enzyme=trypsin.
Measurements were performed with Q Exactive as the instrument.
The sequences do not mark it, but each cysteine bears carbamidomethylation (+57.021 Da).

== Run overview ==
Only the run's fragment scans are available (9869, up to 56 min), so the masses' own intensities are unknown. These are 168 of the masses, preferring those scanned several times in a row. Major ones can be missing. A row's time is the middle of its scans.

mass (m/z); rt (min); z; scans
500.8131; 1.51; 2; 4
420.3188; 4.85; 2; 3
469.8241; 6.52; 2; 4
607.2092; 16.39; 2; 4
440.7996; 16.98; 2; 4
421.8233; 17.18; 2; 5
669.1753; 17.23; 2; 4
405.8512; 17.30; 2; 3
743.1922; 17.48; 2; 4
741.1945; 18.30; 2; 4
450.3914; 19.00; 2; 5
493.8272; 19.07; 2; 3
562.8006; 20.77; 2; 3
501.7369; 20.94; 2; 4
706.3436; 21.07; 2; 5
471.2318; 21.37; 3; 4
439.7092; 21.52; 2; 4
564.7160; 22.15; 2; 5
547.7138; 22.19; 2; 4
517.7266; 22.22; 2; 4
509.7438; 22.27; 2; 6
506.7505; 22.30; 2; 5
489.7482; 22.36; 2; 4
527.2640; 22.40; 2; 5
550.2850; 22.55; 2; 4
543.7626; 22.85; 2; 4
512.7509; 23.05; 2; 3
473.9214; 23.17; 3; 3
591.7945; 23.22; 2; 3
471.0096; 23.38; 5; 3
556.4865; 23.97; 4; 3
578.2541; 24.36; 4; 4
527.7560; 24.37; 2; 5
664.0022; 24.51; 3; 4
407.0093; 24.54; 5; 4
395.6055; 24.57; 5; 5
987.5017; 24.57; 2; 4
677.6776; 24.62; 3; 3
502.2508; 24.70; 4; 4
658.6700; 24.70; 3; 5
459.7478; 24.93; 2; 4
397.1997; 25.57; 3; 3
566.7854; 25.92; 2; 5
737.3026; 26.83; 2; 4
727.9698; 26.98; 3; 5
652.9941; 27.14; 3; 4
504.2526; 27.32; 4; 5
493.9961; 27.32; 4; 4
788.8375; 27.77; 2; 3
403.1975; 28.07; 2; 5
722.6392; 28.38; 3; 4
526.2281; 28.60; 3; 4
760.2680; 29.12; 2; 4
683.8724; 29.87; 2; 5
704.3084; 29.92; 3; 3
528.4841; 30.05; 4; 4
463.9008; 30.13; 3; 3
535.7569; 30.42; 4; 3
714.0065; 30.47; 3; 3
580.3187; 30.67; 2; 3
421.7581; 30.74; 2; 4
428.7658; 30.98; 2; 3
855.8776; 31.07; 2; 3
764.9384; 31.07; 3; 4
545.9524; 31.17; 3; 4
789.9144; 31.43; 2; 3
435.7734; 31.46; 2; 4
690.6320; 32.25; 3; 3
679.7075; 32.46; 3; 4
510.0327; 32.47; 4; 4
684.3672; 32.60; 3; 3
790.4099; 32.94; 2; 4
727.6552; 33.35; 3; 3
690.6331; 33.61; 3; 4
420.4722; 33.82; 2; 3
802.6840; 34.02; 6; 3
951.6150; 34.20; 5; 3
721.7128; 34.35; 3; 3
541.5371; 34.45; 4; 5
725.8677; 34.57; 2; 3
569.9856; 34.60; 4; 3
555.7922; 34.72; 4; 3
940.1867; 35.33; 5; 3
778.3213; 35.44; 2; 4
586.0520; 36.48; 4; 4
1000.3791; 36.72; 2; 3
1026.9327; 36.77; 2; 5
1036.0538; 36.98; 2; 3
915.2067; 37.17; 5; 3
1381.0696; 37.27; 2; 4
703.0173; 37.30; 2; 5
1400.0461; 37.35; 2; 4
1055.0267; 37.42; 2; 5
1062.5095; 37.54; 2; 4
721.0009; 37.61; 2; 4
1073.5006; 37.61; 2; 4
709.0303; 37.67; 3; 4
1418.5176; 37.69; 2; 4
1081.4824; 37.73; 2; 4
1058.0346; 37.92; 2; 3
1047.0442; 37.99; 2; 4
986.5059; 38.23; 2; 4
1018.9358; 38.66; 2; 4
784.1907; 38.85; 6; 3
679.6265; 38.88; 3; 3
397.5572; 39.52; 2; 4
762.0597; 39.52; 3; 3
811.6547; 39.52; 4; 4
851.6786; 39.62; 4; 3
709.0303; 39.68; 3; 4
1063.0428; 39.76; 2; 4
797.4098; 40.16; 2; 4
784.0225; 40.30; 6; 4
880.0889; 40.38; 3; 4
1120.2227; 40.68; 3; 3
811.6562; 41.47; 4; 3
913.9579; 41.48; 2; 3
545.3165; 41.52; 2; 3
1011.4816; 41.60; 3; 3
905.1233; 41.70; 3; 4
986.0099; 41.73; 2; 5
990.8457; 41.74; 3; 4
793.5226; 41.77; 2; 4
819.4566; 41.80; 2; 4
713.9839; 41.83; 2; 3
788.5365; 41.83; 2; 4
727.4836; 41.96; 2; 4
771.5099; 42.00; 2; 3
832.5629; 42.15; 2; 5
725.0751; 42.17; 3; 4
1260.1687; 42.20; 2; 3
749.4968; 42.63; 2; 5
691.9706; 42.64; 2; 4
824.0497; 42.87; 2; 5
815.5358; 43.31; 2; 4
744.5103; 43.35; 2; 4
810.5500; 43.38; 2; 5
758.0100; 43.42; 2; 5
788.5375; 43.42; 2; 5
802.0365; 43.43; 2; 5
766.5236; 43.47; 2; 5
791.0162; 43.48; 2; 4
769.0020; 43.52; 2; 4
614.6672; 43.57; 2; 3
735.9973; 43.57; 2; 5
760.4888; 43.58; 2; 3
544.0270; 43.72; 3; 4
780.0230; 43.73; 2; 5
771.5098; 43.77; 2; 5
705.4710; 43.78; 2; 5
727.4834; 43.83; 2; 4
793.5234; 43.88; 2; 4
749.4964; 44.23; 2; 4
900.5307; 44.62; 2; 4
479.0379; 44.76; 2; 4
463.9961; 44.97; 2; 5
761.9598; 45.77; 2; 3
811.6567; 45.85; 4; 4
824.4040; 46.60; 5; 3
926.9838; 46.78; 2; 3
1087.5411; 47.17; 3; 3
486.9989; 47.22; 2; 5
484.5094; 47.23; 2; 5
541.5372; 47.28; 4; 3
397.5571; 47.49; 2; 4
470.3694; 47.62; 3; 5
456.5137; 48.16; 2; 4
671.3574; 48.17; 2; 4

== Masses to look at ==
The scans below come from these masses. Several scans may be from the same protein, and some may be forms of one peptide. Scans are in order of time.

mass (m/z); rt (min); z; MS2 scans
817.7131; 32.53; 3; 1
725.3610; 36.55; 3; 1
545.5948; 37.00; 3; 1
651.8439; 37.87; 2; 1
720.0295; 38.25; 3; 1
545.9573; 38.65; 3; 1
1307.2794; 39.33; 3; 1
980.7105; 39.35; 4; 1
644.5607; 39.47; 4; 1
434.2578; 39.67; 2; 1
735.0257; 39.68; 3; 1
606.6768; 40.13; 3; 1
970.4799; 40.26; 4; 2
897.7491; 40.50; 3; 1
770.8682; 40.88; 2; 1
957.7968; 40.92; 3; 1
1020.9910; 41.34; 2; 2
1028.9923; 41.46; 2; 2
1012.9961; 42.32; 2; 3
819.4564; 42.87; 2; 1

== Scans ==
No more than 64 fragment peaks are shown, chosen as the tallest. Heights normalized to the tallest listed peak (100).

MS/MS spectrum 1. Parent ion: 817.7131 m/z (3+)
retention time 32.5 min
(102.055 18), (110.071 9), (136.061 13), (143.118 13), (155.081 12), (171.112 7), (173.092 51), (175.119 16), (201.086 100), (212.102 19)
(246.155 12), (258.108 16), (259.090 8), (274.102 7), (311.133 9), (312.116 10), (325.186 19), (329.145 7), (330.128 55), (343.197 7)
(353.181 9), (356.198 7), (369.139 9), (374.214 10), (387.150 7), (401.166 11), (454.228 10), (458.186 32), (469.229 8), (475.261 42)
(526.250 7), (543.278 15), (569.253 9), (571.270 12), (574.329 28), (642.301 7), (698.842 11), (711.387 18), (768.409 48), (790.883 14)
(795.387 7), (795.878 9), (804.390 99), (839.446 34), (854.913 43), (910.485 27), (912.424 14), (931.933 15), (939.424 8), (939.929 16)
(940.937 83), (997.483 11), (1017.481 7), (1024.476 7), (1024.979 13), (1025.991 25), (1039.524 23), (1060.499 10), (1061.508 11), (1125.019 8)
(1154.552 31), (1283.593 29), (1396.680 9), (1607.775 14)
Ranking:
1. AEEAGIGDTPNQEDQAAGHVTQGR [fairly confident]
Peak labels:
mz,ion
102.055,imm. E
110.071,imm. H
143.118,int. GI-CO
171.112,int. GI
173.092,a2
175.119,y1
201.086,b2
312.116,b3-H2O
330.128,b3
401.166,b4
458.186,b5
543.278,y5-NH3
571.270,b6
698.842,y13++
795.387,y15-H2O++
795.878,y15-NH3++
804.390,y15++
854.913,y16++
912.424,y17++
931.933,y18-H2O++
940.937,y18++
997.483,y19++
1017.481,y20-NH3++
1025.991,y20++
1061.508,y21++
1396.680,y13
1607.775,y15

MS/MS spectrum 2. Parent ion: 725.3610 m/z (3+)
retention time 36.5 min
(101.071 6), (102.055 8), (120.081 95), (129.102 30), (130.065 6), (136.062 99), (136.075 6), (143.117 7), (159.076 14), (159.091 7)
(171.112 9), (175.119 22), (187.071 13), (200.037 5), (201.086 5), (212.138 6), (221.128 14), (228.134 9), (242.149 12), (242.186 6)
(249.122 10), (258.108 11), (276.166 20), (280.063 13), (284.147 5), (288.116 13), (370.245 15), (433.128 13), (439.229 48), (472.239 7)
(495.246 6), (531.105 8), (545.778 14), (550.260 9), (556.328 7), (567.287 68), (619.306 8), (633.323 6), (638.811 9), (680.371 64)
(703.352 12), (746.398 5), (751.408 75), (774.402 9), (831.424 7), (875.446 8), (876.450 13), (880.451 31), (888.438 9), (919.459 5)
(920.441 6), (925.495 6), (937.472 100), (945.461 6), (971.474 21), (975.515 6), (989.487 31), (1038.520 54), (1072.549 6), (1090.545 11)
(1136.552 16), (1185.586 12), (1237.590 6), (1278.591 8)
Ranking:
1. KLQWM[Oxidation]AGGTFTGEALQYTR [confident]
Peak labels:
mz,ion
101.071,imm. Q
102.055,imm. E
120.081,imm. F
136.075,imm. Y
159.076,int. GT
159.091,imm. W
175.119,y1
187.071,int. GE
201.086,int. EA
221.128,int. TF-CO
242.149,int. LQ
242.186,b2
249.122,int. TF
258.108,int. GEA
276.166,y2
284.147,y4++
288.116,int. TGE
370.245,b3
439.229,y3
495.246,b9++
550.260,y4-NH3
556.328,b4
567.287,y4
619.306,b11++
638.811,b12-H2O++
680.371,y5
703.352,b5
751.408,y6
774.402,b6
831.424,b7
880.451,y7
888.438,b8
919.459,y8-H2O
920.441,y8-NH3
937.472,y8
971.474,b9-H2O
989.487,b9
1038.520,y9
1072.549,b10-CH4SO
1136.552,b10
1185.586,y10
1237.590,b11
Likely also present: VAGMDVELTVEER [z=2] - b2 171.112, b3 228.134, y5 633.323, y6 746.398, y7 875.446

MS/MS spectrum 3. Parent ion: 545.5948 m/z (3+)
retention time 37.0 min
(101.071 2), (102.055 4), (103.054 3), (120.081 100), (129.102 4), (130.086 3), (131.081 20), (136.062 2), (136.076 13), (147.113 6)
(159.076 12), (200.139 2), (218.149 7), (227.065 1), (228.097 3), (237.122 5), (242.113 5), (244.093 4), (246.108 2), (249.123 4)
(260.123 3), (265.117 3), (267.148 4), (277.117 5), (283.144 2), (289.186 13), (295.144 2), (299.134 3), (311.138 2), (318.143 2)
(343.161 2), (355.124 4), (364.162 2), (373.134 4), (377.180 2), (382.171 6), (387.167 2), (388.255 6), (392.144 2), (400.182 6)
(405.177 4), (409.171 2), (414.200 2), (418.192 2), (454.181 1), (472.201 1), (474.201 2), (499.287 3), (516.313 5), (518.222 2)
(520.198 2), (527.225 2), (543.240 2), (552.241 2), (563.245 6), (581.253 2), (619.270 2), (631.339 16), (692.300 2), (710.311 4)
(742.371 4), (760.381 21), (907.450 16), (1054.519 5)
Ranking:
1. SASATYFFEDQVAAK [confident]
Peak labels:
mz,ion
101.071,imm. Q
102.055,imm. E
120.081,imm. F
129.102,y1-H2O
130.086,y1-NH3
131.081,a2
136.076,imm. Y
147.113,y1
159.076,b2
200.139,y2-H2O
218.149,y2
228.097,b3-H2O
237.122,int. TY-CO
242.113,int. SAT-H2O
244.093,int. DQ
246.108,b3
249.123,int. FE-CO
260.123,int. SAT
265.117,int. TY
267.148,int. FF-CO
277.117,int. FE
283.144,int. YF-CO
289.186,y3
295.144,int. FF
299.134,b4-H2O
311.138,int. YF
343.161,int. DQV
355.124,int. EDQ-H2O
373.134,int. EDQ
388.255,y4
392.144,int. FED
400.182,b5-H2O
414.200,int. DQVA
418.192,b5
472.201,int. EDQV
499.287,y5-NH3
516.313,y5
563.245,b6-H2O
581.253,b6
631.339,y6
710.311,b7-H2O
742.371,y7-H2O
760.381,y7
907.450,y8
1054.519,y9

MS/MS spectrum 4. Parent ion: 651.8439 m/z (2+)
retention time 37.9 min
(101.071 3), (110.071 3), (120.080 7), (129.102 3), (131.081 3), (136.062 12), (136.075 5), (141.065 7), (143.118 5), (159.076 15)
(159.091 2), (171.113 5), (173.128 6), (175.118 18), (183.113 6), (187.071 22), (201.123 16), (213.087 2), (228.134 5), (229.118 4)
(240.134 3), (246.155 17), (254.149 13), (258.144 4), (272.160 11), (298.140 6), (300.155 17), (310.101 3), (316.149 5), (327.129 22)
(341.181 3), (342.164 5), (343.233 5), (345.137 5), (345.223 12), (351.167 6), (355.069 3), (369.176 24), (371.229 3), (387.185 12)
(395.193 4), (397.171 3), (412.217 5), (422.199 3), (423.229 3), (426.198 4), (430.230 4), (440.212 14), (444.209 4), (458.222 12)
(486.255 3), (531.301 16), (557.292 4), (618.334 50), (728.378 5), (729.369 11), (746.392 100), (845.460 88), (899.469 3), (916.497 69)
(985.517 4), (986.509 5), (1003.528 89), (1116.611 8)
Ranking:
1. ADLSAVQSWVAR [confident]
Peak labels:
mz,ion
101.071,imm. Q
143.118,int. AV-CO
159.076,a2
159.091,imm. W
171.113,int. AV
173.128,int. LS-CO
175.118,y1
183.113,int. LS-H2O
187.071,b2
201.123,int. LS
228.134,int. VQ
229.118,int. DL
240.134,int. SAV-H2O
246.155,y2
258.144,int. SAV
272.160,a3
298.140,int. DLS-H2O
300.155,b3
316.149,int. DLS
345.223,y3
369.176,b4-H2O
371.229,int. LSAV
387.185,b4
423.229,y7++
430.230,a5
440.212,b5-H2O
458.222,b5
531.301,y4
557.292,b6
618.334,y5
728.378,y6-H2O
729.369,y6-NH3
746.392,y6
845.460,y7
899.469,y8-NH3
916.497,y8
985.517,y9-H2O
986.509,y9-NH3
1003.528,y9
1116.611,y10

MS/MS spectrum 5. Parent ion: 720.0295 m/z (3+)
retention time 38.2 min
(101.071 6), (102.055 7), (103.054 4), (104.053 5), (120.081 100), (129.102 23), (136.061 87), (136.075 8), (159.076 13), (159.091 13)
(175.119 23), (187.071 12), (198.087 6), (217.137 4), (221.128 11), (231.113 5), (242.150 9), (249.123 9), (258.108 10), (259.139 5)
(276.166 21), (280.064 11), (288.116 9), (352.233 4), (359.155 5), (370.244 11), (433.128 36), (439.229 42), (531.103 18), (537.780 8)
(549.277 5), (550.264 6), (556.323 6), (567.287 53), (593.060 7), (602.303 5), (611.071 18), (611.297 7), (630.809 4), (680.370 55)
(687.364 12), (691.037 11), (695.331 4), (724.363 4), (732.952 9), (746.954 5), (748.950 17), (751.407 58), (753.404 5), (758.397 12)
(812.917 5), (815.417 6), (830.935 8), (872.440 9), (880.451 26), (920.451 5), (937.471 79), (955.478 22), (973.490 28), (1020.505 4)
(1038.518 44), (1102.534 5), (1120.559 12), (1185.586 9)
Relative to scan 2, the neutral mass is about 15.99 Da lighter. Recurring here: that scan's y3, y4, y5, y6, y7, y8, y9 and y10. Shifted by that mass: scan 2's b5 to 687.364, b6 to 758.397, b7 to 815.417, b8 to 872.440, b9 to 973.490.
Ranking:
1. KLQWMAGGTFTGEALQYTR [confident]
Peak labels:
mz,ion
101.071,imm. Q
102.055,imm. E
104.053,imm. M
120.081,imm. F
136.075,imm. Y
159.076,int. GT
159.091,imm. W
175.119,y1
187.071,int. GE
221.128,int. TF-CO
231.113,int. TF-H2O
242.150,int. LQ
249.123,int. TF
258.108,int. GEA
259.139,y2-NH3
276.166,y2
288.116,int. TGE
352.233,b3-H2O
359.155,int. TGEA
370.244,b3
439.229,y3
549.277,y4-H2O
550.264,y4-NH3
556.323,b4
567.287,y4
602.303,b11-H2O++
630.809,b12-H2O++
680.370,y5
687.364,b5
695.331,b13-H2O++
751.407,y6
758.397,b6
815.417,b7
872.440,b8
880.451,y7
920.451,y8-NH3
937.471,y8
955.478,b9-H2O
973.490,b9
1020.505,y9-H2O
1038.518,y9
1120.559,b10
1185.586,y10

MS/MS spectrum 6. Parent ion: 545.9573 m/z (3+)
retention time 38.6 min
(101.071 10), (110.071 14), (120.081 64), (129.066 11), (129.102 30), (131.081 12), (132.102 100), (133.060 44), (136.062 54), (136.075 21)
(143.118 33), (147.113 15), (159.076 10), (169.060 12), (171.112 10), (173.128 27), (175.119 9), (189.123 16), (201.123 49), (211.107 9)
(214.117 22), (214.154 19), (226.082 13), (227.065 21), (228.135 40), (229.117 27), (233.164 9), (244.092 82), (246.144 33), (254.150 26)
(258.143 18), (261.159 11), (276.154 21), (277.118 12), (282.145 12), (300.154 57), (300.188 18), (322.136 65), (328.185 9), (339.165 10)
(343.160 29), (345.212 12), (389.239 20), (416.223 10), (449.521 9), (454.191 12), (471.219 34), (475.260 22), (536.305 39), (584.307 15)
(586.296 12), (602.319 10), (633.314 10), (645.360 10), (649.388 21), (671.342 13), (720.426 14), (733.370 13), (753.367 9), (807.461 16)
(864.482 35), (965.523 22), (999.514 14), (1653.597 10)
Ranking:
1. DQVQISTGSALFIEK [confident]
Peak labels:
mz,ion
101.071,imm. Q
120.081,imm. F
129.102,y1-H2O
147.113,y1
226.082,b2-H2O
227.065,b2-NH3
244.092,b2
258.143,y2-H2O
276.154,y2
343.160,b3
389.239,y3
454.191,b4-NH3
471.219,b4
536.305,y4
584.307,b5
649.388,y5
671.342,b6
720.426,y6
807.461,y7
864.482,y8
965.523,y9

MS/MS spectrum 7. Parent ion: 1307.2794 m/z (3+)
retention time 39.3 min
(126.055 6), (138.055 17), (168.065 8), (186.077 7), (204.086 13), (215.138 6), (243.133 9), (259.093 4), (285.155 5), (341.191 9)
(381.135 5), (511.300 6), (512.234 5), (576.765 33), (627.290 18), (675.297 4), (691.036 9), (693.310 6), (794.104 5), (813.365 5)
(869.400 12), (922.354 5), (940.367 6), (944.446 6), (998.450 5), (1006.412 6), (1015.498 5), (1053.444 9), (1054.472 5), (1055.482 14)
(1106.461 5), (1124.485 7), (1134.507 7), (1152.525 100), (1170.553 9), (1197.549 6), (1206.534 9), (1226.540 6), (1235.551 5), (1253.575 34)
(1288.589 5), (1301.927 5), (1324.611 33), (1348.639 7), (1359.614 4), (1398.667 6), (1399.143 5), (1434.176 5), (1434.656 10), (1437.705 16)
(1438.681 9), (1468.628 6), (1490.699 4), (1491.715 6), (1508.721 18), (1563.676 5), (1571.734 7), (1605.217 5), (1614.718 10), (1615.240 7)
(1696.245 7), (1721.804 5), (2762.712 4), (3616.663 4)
Ranking:
1. LEEGTYSCLATNELGSAESSVNVALATPGEGGEDAVGHK [fairly confident]
Peak labels:
mz,ion
215.138,a2
243.133,b2
259.093,int. EE
285.155,int. NVA
341.191,y3
511.300,y5
512.234,b5-H2O
576.765,y12++
627.290,y13++
675.297,b6-H2O
693.310,b6
869.400,y9
922.354,b8-H2O
940.367,b8
998.450,y10
1053.444,b9
1055.482,y11
1106.461,b10-H2O
1124.485,b10
1134.507,y12-H2O
1152.525,y12
1235.551,y13-H2O
1253.575,y13
1324.611,y14
1398.667,y29++
1434.176,y30++
1437.705,y15
1468.628,b13
1490.699,y31++
1491.715,y16-NH3
1508.721,y16
1563.676,b14-H2O

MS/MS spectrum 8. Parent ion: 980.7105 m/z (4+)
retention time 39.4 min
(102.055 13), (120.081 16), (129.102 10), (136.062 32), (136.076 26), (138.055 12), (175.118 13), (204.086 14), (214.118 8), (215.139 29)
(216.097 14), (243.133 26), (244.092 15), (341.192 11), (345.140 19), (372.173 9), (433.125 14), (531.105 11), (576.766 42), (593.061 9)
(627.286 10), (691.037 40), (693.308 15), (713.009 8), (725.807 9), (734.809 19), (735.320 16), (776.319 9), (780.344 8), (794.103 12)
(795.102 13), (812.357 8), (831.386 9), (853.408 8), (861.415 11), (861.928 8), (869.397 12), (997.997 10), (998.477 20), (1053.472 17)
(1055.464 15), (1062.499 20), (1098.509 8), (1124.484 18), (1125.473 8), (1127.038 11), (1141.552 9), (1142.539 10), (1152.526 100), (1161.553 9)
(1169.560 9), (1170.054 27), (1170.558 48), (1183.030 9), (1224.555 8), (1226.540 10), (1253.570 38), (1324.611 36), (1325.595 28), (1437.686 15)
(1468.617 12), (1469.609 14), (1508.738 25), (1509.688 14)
Same neutral mass as scan 7, at another charge and at about the same time. Shared peaks include that scan's y11, y12, y12++, y13, y13++, y14, y15 and y16.
Ranking:
1. LEEGTYSCLATNELGSAESSVNVALATPGEGGEDAVGHK [confident]
Peak labels:
mz,ion
102.055,imm. E
129.102,y1-H2O
136.076,imm. Y
214.118,int. VN
215.139,a2
216.097,int. TN
243.133,b2
244.092,int. NE
341.192,y3
345.140,int. TNE
372.173,b3
576.766,y12++
627.286,y13++
693.308,b6
780.344,b7
861.415,y18++
869.397,y9
997.997,y21++
1053.472,b9
1055.464,y11
1062.499,y22++
1124.484,b10
1141.552,y24++
1152.526,y12
1161.553,y25-NH3++
1170.054,y25++
1170.558,y25++ isotope
1253.570,y13
1324.611,y14
1437.686,y15
1468.617,b13
1469.609,b13 isotope
1508.738,y16

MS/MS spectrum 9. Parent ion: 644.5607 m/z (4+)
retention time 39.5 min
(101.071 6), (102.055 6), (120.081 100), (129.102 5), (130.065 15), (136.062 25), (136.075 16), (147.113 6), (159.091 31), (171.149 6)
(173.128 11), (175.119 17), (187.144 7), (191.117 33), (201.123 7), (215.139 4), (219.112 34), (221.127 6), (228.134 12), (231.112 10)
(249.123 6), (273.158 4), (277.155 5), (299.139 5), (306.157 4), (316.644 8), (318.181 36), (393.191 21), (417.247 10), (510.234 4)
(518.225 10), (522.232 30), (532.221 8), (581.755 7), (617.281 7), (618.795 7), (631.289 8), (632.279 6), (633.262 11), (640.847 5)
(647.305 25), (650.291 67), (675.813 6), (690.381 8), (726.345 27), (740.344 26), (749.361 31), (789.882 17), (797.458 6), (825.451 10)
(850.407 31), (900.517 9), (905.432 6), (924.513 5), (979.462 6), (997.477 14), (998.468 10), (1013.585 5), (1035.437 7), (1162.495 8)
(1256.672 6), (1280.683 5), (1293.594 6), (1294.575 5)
Ranking:
1. AFVVPHSHM[Oxidation]DVGWVFTVQESMR [confident]
Peak labels:
mz,ion
101.071,imm. Q
102.055,imm. E
120.081,imm. F
159.091,imm. W
173.128,int. TV-CO
175.119,y1
191.117,a2
201.123,int. TV
219.112,b2
221.127,int. FT-CO
228.134,int. VQ
231.112,int. FT-H2O
249.123,int. FT
306.157,y2
316.644,y5-H2O++
318.181,b3
393.191,y3
417.247,b4
522.232,y4
618.795,b11++
632.279,y5-H2O
633.262,y5-NH3
647.305,b12++
650.291,y5
740.344,b13++
749.361,y6
789.882,b14++
850.407,y7
979.462,y8-H2O
997.477,y8
1293.594,b12

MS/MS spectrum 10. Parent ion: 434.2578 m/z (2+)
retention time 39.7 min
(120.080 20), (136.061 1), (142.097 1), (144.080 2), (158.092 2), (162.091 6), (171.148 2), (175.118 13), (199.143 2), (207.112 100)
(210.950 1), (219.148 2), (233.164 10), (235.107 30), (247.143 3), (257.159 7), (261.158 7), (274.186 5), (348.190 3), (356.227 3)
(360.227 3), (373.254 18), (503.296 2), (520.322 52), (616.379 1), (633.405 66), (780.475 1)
Ranking:
1. SFLFVVR [confident]
Peak labels:
mz,ion
120.080,imm. F
158.092,y1-NH3
171.148,int. VV-CO
175.118,y1
199.143,int. VV
207.112,a2
219.148,int. FV-CO
233.164,int. FL-CO
235.107,b2
247.143,int. FV
257.159,y2-NH3
261.158,int. FL
274.186,y2
348.190,b3
356.227,y3-NH3
360.227,int. LFV
373.254,y3
503.296,y4-NH3
520.322,y4
616.379,y5-NH3
633.405,y5
780.475,y6

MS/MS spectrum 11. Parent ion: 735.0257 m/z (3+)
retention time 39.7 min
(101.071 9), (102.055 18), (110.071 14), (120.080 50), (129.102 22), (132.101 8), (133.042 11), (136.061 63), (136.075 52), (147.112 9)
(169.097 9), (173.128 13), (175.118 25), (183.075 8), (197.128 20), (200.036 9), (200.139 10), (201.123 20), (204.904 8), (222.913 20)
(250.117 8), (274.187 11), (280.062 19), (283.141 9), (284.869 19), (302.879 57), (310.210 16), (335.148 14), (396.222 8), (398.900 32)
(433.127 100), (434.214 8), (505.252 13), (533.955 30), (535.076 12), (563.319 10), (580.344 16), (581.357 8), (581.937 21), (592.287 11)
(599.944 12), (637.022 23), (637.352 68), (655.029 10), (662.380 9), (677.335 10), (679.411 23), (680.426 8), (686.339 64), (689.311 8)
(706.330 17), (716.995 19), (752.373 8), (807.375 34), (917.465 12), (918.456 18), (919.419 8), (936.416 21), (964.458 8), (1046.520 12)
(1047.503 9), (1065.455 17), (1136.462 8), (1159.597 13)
Ranking:
1. PALNLAVLDCAEETNSAVCR [fairly confident]
Peak labels:
mz,ion
102.055,imm. E
133.042,imm. C(cam)
169.097,b2
175.118,y1
335.148,y2
396.222,b4
434.214,y3
505.252,y4
563.319,b6-NH3
580.344,b6
592.287,y5
662.380,b7-NH3
679.411,b7
706.330,y6
807.375,y7
936.416,y8
1065.455,y9

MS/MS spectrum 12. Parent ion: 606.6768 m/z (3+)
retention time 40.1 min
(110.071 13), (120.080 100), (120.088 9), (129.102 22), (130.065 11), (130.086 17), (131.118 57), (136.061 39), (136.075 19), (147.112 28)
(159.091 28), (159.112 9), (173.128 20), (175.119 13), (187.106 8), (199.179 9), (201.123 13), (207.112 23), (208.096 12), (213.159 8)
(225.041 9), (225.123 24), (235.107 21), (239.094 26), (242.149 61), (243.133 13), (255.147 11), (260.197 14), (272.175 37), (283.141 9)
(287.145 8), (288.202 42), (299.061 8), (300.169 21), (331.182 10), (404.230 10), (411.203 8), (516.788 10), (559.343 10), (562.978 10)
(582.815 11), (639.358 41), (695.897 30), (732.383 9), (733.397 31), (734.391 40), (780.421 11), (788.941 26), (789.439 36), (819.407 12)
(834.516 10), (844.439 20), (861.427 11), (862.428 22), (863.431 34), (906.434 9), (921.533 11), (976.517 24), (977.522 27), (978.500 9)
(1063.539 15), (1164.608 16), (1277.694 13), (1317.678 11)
Ranking:
1. LQWLLDQSFKGEIIK [confident]
Peak labels:
mz,ion
120.080,imm. F
129.102,y1-H2O
130.086,y1-NH3
147.112,y1
159.091,imm. W
225.123,b2-NH3
242.149,b2
260.197,y2
411.203,b3-NH3
516.788,y9-NH3++
559.343,y5
582.815,y10++
639.358,y11++
695.897,y12++
780.421,y13-NH3++
788.941,y13++
789.439,y13++ isotope
834.516,y7
921.533,y8
1164.608,y10
1277.694,y11

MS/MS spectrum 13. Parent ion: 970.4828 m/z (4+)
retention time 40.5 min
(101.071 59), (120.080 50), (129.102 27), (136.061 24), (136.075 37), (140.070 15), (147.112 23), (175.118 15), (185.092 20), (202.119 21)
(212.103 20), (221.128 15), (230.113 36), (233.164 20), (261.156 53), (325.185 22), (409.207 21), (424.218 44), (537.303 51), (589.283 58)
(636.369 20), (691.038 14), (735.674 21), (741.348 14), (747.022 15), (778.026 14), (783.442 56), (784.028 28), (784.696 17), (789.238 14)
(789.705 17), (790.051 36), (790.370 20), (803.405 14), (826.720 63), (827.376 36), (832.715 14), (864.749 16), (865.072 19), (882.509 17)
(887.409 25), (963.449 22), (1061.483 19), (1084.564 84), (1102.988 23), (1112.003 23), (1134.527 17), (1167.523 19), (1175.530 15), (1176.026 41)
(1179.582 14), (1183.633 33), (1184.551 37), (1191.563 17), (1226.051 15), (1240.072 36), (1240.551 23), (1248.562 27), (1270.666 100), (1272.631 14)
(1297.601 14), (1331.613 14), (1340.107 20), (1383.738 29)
Ranking:
1. QTITFQECAHDDARPALPSTQQLSVDSVFVLYNK [fairly confident]
Peak labels:
mz,ion
101.071,a1
120.080,imm. F
129.102,y1-H2O
136.075,imm. Y
147.112,y1
185.092,int. PS
202.119,a2
212.103,b2-H2O
230.113,b2
261.156,y2
325.185,b3-H2O
424.218,y3
537.303,y4
636.369,y5
783.442,y6
832.715,b22+++
882.509,y7
1061.483,b9-H2O
1084.564,y9
1112.003,b20-NH3++
1175.530,b21-H2O++
1176.026,b21-NH3++
1179.582,y31+++
1183.633,y10
1184.551,b21++
1240.072,b22-NH3++
1270.666,y11
1340.107,b24-NH3++
1383.738,y12

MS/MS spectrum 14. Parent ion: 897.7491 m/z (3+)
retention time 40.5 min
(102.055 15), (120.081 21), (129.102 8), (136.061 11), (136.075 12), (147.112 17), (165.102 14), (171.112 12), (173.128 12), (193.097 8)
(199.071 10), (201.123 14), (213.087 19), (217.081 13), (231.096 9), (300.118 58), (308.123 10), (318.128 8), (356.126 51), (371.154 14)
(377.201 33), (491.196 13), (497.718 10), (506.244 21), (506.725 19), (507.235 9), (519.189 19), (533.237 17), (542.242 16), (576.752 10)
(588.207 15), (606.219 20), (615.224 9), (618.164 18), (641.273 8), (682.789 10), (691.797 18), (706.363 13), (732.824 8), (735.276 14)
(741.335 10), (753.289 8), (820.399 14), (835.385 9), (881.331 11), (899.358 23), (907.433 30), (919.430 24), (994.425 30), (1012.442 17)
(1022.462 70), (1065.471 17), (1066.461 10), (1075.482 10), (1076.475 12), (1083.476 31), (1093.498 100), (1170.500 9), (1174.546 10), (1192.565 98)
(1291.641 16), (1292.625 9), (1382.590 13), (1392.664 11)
Ranking:
1. EPM[Oxidation]YSFQLASETVVADSNSLETEK [confident]
Peak labels:
mz,ion
102.055,a1
120.081,imm. F
129.102,y1-H2O
136.075,imm. Y
147.112,y1
171.112,int. VA
173.128,int. TV-CO
199.071,int. SE-H2O
201.123,int. TV
213.087,int. ET-H2O
217.081,int. SE
231.096,int. ET
300.118,int. SET-H2O
318.128,int. SET
356.126,b3-H2O
377.201,y3
506.244,y4
519.189,b4-H2O
606.219,b5-H2O
706.363,y6
753.289,b6-H2O
820.399,y7
899.358,b7
907.433,y8
994.425,b8-H2O
1012.442,b8
1022.462,y9
1065.471,b9-H2O
1066.461,b9-NH3
1075.482,y10-H2O
1076.475,y10-NH3
1083.476,b9
1093.498,y10
1170.500,b10
1174.546,y11-H2O
1192.565,y11
1291.641,y12
1382.590,b12-H2O

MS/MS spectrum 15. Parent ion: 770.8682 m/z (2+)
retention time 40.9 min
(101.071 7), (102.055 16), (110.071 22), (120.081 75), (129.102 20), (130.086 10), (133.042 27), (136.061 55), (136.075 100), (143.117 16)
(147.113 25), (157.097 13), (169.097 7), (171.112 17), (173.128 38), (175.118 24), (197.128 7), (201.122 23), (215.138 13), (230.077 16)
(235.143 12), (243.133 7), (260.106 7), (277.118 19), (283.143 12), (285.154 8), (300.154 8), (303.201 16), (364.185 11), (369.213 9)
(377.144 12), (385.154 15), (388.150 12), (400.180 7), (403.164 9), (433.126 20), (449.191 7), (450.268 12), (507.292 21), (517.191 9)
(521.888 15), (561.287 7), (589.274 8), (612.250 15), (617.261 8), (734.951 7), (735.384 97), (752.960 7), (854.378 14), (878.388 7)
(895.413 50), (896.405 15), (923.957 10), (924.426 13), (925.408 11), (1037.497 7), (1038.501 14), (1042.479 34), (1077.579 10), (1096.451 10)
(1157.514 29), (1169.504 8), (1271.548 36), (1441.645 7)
Ranking:
1. VGINDFCPMGFGVK [confident]
Peak labels:
mz,ion
120.081,imm. F
129.102,a2
130.086,y1-NH3
133.042,imm. C(cam)
147.113,y1
157.097,b2
285.154,int. GIN
303.201,y3
377.144,int. NDF
400.180,int. GIND
450.268,y4
507.292,y5
589.274,int. PMGFGV
735.384,y7
878.388,y8-NH3
895.413,y8
1042.479,y9
1157.514,y10
1271.548,y11
1441.645,y13

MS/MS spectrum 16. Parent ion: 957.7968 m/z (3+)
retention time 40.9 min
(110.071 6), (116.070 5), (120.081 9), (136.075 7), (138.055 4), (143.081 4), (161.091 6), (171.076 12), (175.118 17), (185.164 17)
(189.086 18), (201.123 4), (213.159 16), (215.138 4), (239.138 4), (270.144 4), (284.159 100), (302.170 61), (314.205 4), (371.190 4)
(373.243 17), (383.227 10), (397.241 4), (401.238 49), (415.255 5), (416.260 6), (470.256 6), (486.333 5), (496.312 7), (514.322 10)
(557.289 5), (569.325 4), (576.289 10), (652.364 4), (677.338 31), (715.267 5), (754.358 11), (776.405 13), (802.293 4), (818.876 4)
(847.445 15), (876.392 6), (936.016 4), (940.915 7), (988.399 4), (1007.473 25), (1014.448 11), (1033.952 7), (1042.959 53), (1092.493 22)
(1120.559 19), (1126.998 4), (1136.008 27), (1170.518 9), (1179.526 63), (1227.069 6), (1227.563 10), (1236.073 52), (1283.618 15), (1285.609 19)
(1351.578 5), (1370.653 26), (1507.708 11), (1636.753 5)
Ranking:
1. STLVLSSVGFEDEHSYLCAVTCLQR [confident]
Peak labels:
mz,ion
110.071,imm. H
120.081,imm. F
136.075,imm. Y
161.091,a2
171.076,b2-H2O
175.118,y1
185.164,int. LV-CO
189.086,b2
201.123,int. LS
213.159,int. LV
215.138,int. TL
284.159,b3-H2O
302.170,b3
314.205,int. TLV
373.243,a4
383.227,b4-H2O
401.238,b4
416.260,y3
496.312,b5-H2O
514.322,b5
576.289,y4
677.338,y5
754.358,y12++
776.405,y6
818.876,y13++
847.445,y7
876.392,y14++
940.915,y15++
1007.473,y8
1014.448,y16++
1033.952,y17-H2O++
1042.959,y17++
1092.493,y18++
1120.559,y9
1126.998,y19-H2O++
1136.008,y19++
1170.518,y20-H2O++
1179.526,y20++
1227.069,y21-H2O++
1227.563,y21-NH3++
1236.073,y21++
1283.618,y10
1285.609,y22++
1370.653,y11
1507.708,y12
1636.753,y13

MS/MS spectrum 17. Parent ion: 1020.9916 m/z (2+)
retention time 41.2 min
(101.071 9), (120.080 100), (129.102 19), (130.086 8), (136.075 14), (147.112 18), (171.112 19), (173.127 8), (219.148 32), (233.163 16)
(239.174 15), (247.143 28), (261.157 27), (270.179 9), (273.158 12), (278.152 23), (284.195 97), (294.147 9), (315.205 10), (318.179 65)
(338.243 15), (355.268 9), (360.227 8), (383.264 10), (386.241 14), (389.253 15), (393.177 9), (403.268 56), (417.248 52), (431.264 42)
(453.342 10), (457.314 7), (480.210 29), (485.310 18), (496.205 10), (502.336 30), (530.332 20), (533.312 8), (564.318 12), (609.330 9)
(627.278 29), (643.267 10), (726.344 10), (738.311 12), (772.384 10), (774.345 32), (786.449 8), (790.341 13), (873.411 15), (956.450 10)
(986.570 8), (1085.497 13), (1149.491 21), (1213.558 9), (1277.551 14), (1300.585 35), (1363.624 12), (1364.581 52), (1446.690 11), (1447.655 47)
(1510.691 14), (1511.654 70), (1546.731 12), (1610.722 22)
Ranking:
1. LGLFVFSQEM[Oxidation]VFFSDMK [confident]
Peak labels:
mz,ion
101.071,imm. Q
120.080,imm. F
129.102,y1-H2O
130.086,y1-NH3
147.112,y1
171.112,b2
219.148,int. FV-CO
233.163,int. LF-CO
247.143,int. FV
261.157,int. LF
278.152,y2
284.195,b3
318.179,int. GLF
360.227,int. LFV
393.177,y3
403.268,a4
417.248,int. GLFV
431.264,b4
480.210,y4
502.336,a5
530.332,b5
627.278,y5
774.345,y6
873.411,y7
956.450,y8-CH4SO
1085.497,y9-CH4SO
1149.491,y9
1213.558,y10-CH4SO
1277.551,y10
1300.585,y11-CH4SO
1364.581,y11
1447.655,y12-CH4SO
1511.654,y12
1610.722,y13

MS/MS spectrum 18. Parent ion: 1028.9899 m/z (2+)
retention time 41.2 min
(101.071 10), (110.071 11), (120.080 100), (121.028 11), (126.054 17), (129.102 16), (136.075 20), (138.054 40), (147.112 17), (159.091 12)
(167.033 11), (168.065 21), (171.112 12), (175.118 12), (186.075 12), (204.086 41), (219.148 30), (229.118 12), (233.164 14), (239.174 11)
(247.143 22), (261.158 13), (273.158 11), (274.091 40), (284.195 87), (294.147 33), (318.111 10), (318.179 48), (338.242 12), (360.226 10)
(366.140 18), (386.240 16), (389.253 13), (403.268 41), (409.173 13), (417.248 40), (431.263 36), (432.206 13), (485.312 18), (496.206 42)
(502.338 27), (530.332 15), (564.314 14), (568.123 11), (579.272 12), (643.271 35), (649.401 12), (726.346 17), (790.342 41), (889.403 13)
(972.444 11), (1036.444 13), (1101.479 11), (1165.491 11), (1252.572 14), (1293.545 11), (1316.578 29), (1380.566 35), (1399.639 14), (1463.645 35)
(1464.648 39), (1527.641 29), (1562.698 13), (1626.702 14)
Compared with scan 17, this peptide measures about 16.00 Da heavier. Shared peaks include scan 17's b2, b3, b4, b5 and y1. Moved by the same mass: that scan's y2 to 294.147, y3 to 409.173, y4 to 496.206, y5 to 643.271, y6 to 790.342.
Ranking:
1. LGLFVFSQEM[Oxidation]VFFSDM[Oxidation]K [confident]
Peak labels:
mz,ion
101.071,imm. Q
120.080,imm. F
129.102,y1-H2O
147.112,y1
171.112,b2
284.195,b3
294.147,y2
318.179,int. GLF
360.226,int. LFV
403.268,a4
409.173,y3
417.248,int. GLFV
431.263,b4
432.206,y4-CH4SO
496.206,y4
502.338,a5
530.332,b5
579.272,y5-CH4SO
643.271,y5
726.346,y6-CH4SO
790.342,y6
889.403,y7
972.444,y16++
1036.444,y8
1165.491,y9
1293.545,y10
1316.578,y11-CH4SO
1380.566,y11
1463.645,y12-CH4SO
1464.648,y12-CH4SO isotope
1527.641,y12
1626.702,y13

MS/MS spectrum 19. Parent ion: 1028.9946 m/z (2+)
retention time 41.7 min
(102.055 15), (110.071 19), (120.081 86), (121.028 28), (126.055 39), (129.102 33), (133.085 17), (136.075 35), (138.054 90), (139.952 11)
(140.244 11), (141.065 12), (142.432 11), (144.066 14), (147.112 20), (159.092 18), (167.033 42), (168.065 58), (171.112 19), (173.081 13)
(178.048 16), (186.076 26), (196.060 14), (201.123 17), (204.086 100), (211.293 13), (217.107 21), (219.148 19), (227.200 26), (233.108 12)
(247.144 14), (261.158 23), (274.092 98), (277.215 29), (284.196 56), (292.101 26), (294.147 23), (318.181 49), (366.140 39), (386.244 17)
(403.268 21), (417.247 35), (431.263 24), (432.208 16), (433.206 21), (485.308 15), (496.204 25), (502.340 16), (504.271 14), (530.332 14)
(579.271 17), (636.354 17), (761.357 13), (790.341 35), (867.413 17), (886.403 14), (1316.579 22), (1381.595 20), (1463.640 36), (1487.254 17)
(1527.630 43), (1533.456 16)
The same precursor as scan 18. Shared peaks include that scan's b3, b4, b5, y1, y2, y4, y6 and y12.
Ranking:
1. LGLFVFSQEM[Oxidation]VFFSDM[Oxidation]K [confident]
Peak labels:
mz,ion
102.055,imm. E
120.081,imm. F
129.102,y1-H2O
147.112,y1
171.112,b2
284.196,b3
294.147,y2
318.181,int. GLF
403.268,a4
417.247,int. GLFV
431.263,b4
432.208,y4-CH4SO
496.204,y4
502.340,a5
530.332,b5
579.271,y5-CH4SO
790.341,y6
1316.579,y11-CH4SO
1463.640,y12-CH4SO
1527.630,y12

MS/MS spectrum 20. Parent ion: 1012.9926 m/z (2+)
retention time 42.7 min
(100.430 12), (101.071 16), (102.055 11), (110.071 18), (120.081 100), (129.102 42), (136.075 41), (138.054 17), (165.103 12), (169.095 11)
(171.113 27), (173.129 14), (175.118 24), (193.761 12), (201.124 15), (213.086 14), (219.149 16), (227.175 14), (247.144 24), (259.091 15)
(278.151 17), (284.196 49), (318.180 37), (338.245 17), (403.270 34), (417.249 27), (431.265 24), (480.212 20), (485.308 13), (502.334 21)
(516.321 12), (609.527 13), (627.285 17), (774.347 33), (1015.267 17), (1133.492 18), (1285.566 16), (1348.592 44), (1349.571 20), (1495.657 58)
Compared with scan 17, the neutral mass is about 16.00 Da lighter. The peaks in common include that scan's b2, b3, b4, y2, y4, y5 and y6. Moved by the same mass: that scan's y9 to 1133.492, y11 to 1348.592, y12 to 1495.657.
Ranking:
1. LGLFVFSQEMVFFSDMK [confident]
Peak labels:
mz,ion
101.071,imm. Q
102.055,imm. E
120.081,imm. F
129.102,y1-H2O
171.113,b2
219.149,int. FV-CO
247.144,int. FV
278.151,y2
284.196,b3
318.180,int. GLF
403.270,a4
417.249,int. GLFV
431.265,b4
480.212,y4
627.285,y5
774.347,y6
1133.492,y9
1348.592,y11
1495.657,y12

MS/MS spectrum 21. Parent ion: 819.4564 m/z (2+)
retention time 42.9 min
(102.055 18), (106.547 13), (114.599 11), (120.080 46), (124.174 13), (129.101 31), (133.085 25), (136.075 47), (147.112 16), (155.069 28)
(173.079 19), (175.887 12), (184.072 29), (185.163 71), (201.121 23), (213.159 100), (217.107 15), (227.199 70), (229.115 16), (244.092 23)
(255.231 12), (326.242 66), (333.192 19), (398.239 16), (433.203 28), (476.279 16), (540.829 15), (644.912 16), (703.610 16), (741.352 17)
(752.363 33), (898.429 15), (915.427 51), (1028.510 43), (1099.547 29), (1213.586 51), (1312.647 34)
Ranking:
1. LVLVNALYFSGQWK [confident]
Peak labels:
mz,ion
120.080,imm. F
129.101,y1-H2O
136.075,imm. Y
147.112,y1
185.163,a2
213.159,b2
326.242,b3
333.192,y2
398.239,int. LVNA
752.363,y6
915.427,y7
1028.510,y8
1099.547,y9
1213.586,y10
1312.647,y11

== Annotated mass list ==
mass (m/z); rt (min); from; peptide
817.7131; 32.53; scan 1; AEEAGIGDTPNQEDQAAGHVTQGR
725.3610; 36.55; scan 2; KLQWM[Oxidation]AGGTFTGEALQYTR
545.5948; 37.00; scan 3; SASATYFFEDQVAAK
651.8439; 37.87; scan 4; ADLSAVQSWVAR
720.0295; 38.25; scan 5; KLQWMAGGTFTGEALQYTR
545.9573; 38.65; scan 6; DQVQISTGSALFIEK
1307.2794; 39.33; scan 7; LEEGTYSCLATNELGSAESSVNVALATPGEGGEDAVGHK
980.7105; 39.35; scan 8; LEEGTYSCLATNELGSAESSVNVALATPGEGGEDAVGHK
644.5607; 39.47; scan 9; AFVVPHSHM[Oxidation]DVGWVFTVQESMR
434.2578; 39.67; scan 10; SFLFVVR
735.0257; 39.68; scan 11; PALNLAVLDCAEETNSAVCR
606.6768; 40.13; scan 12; LQWLLDQSFKGEIIK
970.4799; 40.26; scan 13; QTITFQECAHDDARPALPSTQQLSVDSVFVLYNK
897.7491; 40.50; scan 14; EPM[Oxidation]YSFQLASETVVADSNSLETEK
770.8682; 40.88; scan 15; VGINDFCPMGFGVK
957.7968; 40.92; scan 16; STLVLSSVGFEDEHSYLCAVTCLQR
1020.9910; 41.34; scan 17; LGLFVFSQEM[Oxidation]VFFSDMK
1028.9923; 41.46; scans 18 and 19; LGLFVFSQEM[Oxidation]VFFSDM[Oxidation]K
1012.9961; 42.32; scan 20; LGLFVFSQEMVFFSDMK
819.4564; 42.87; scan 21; LVLVNALYFSGQWK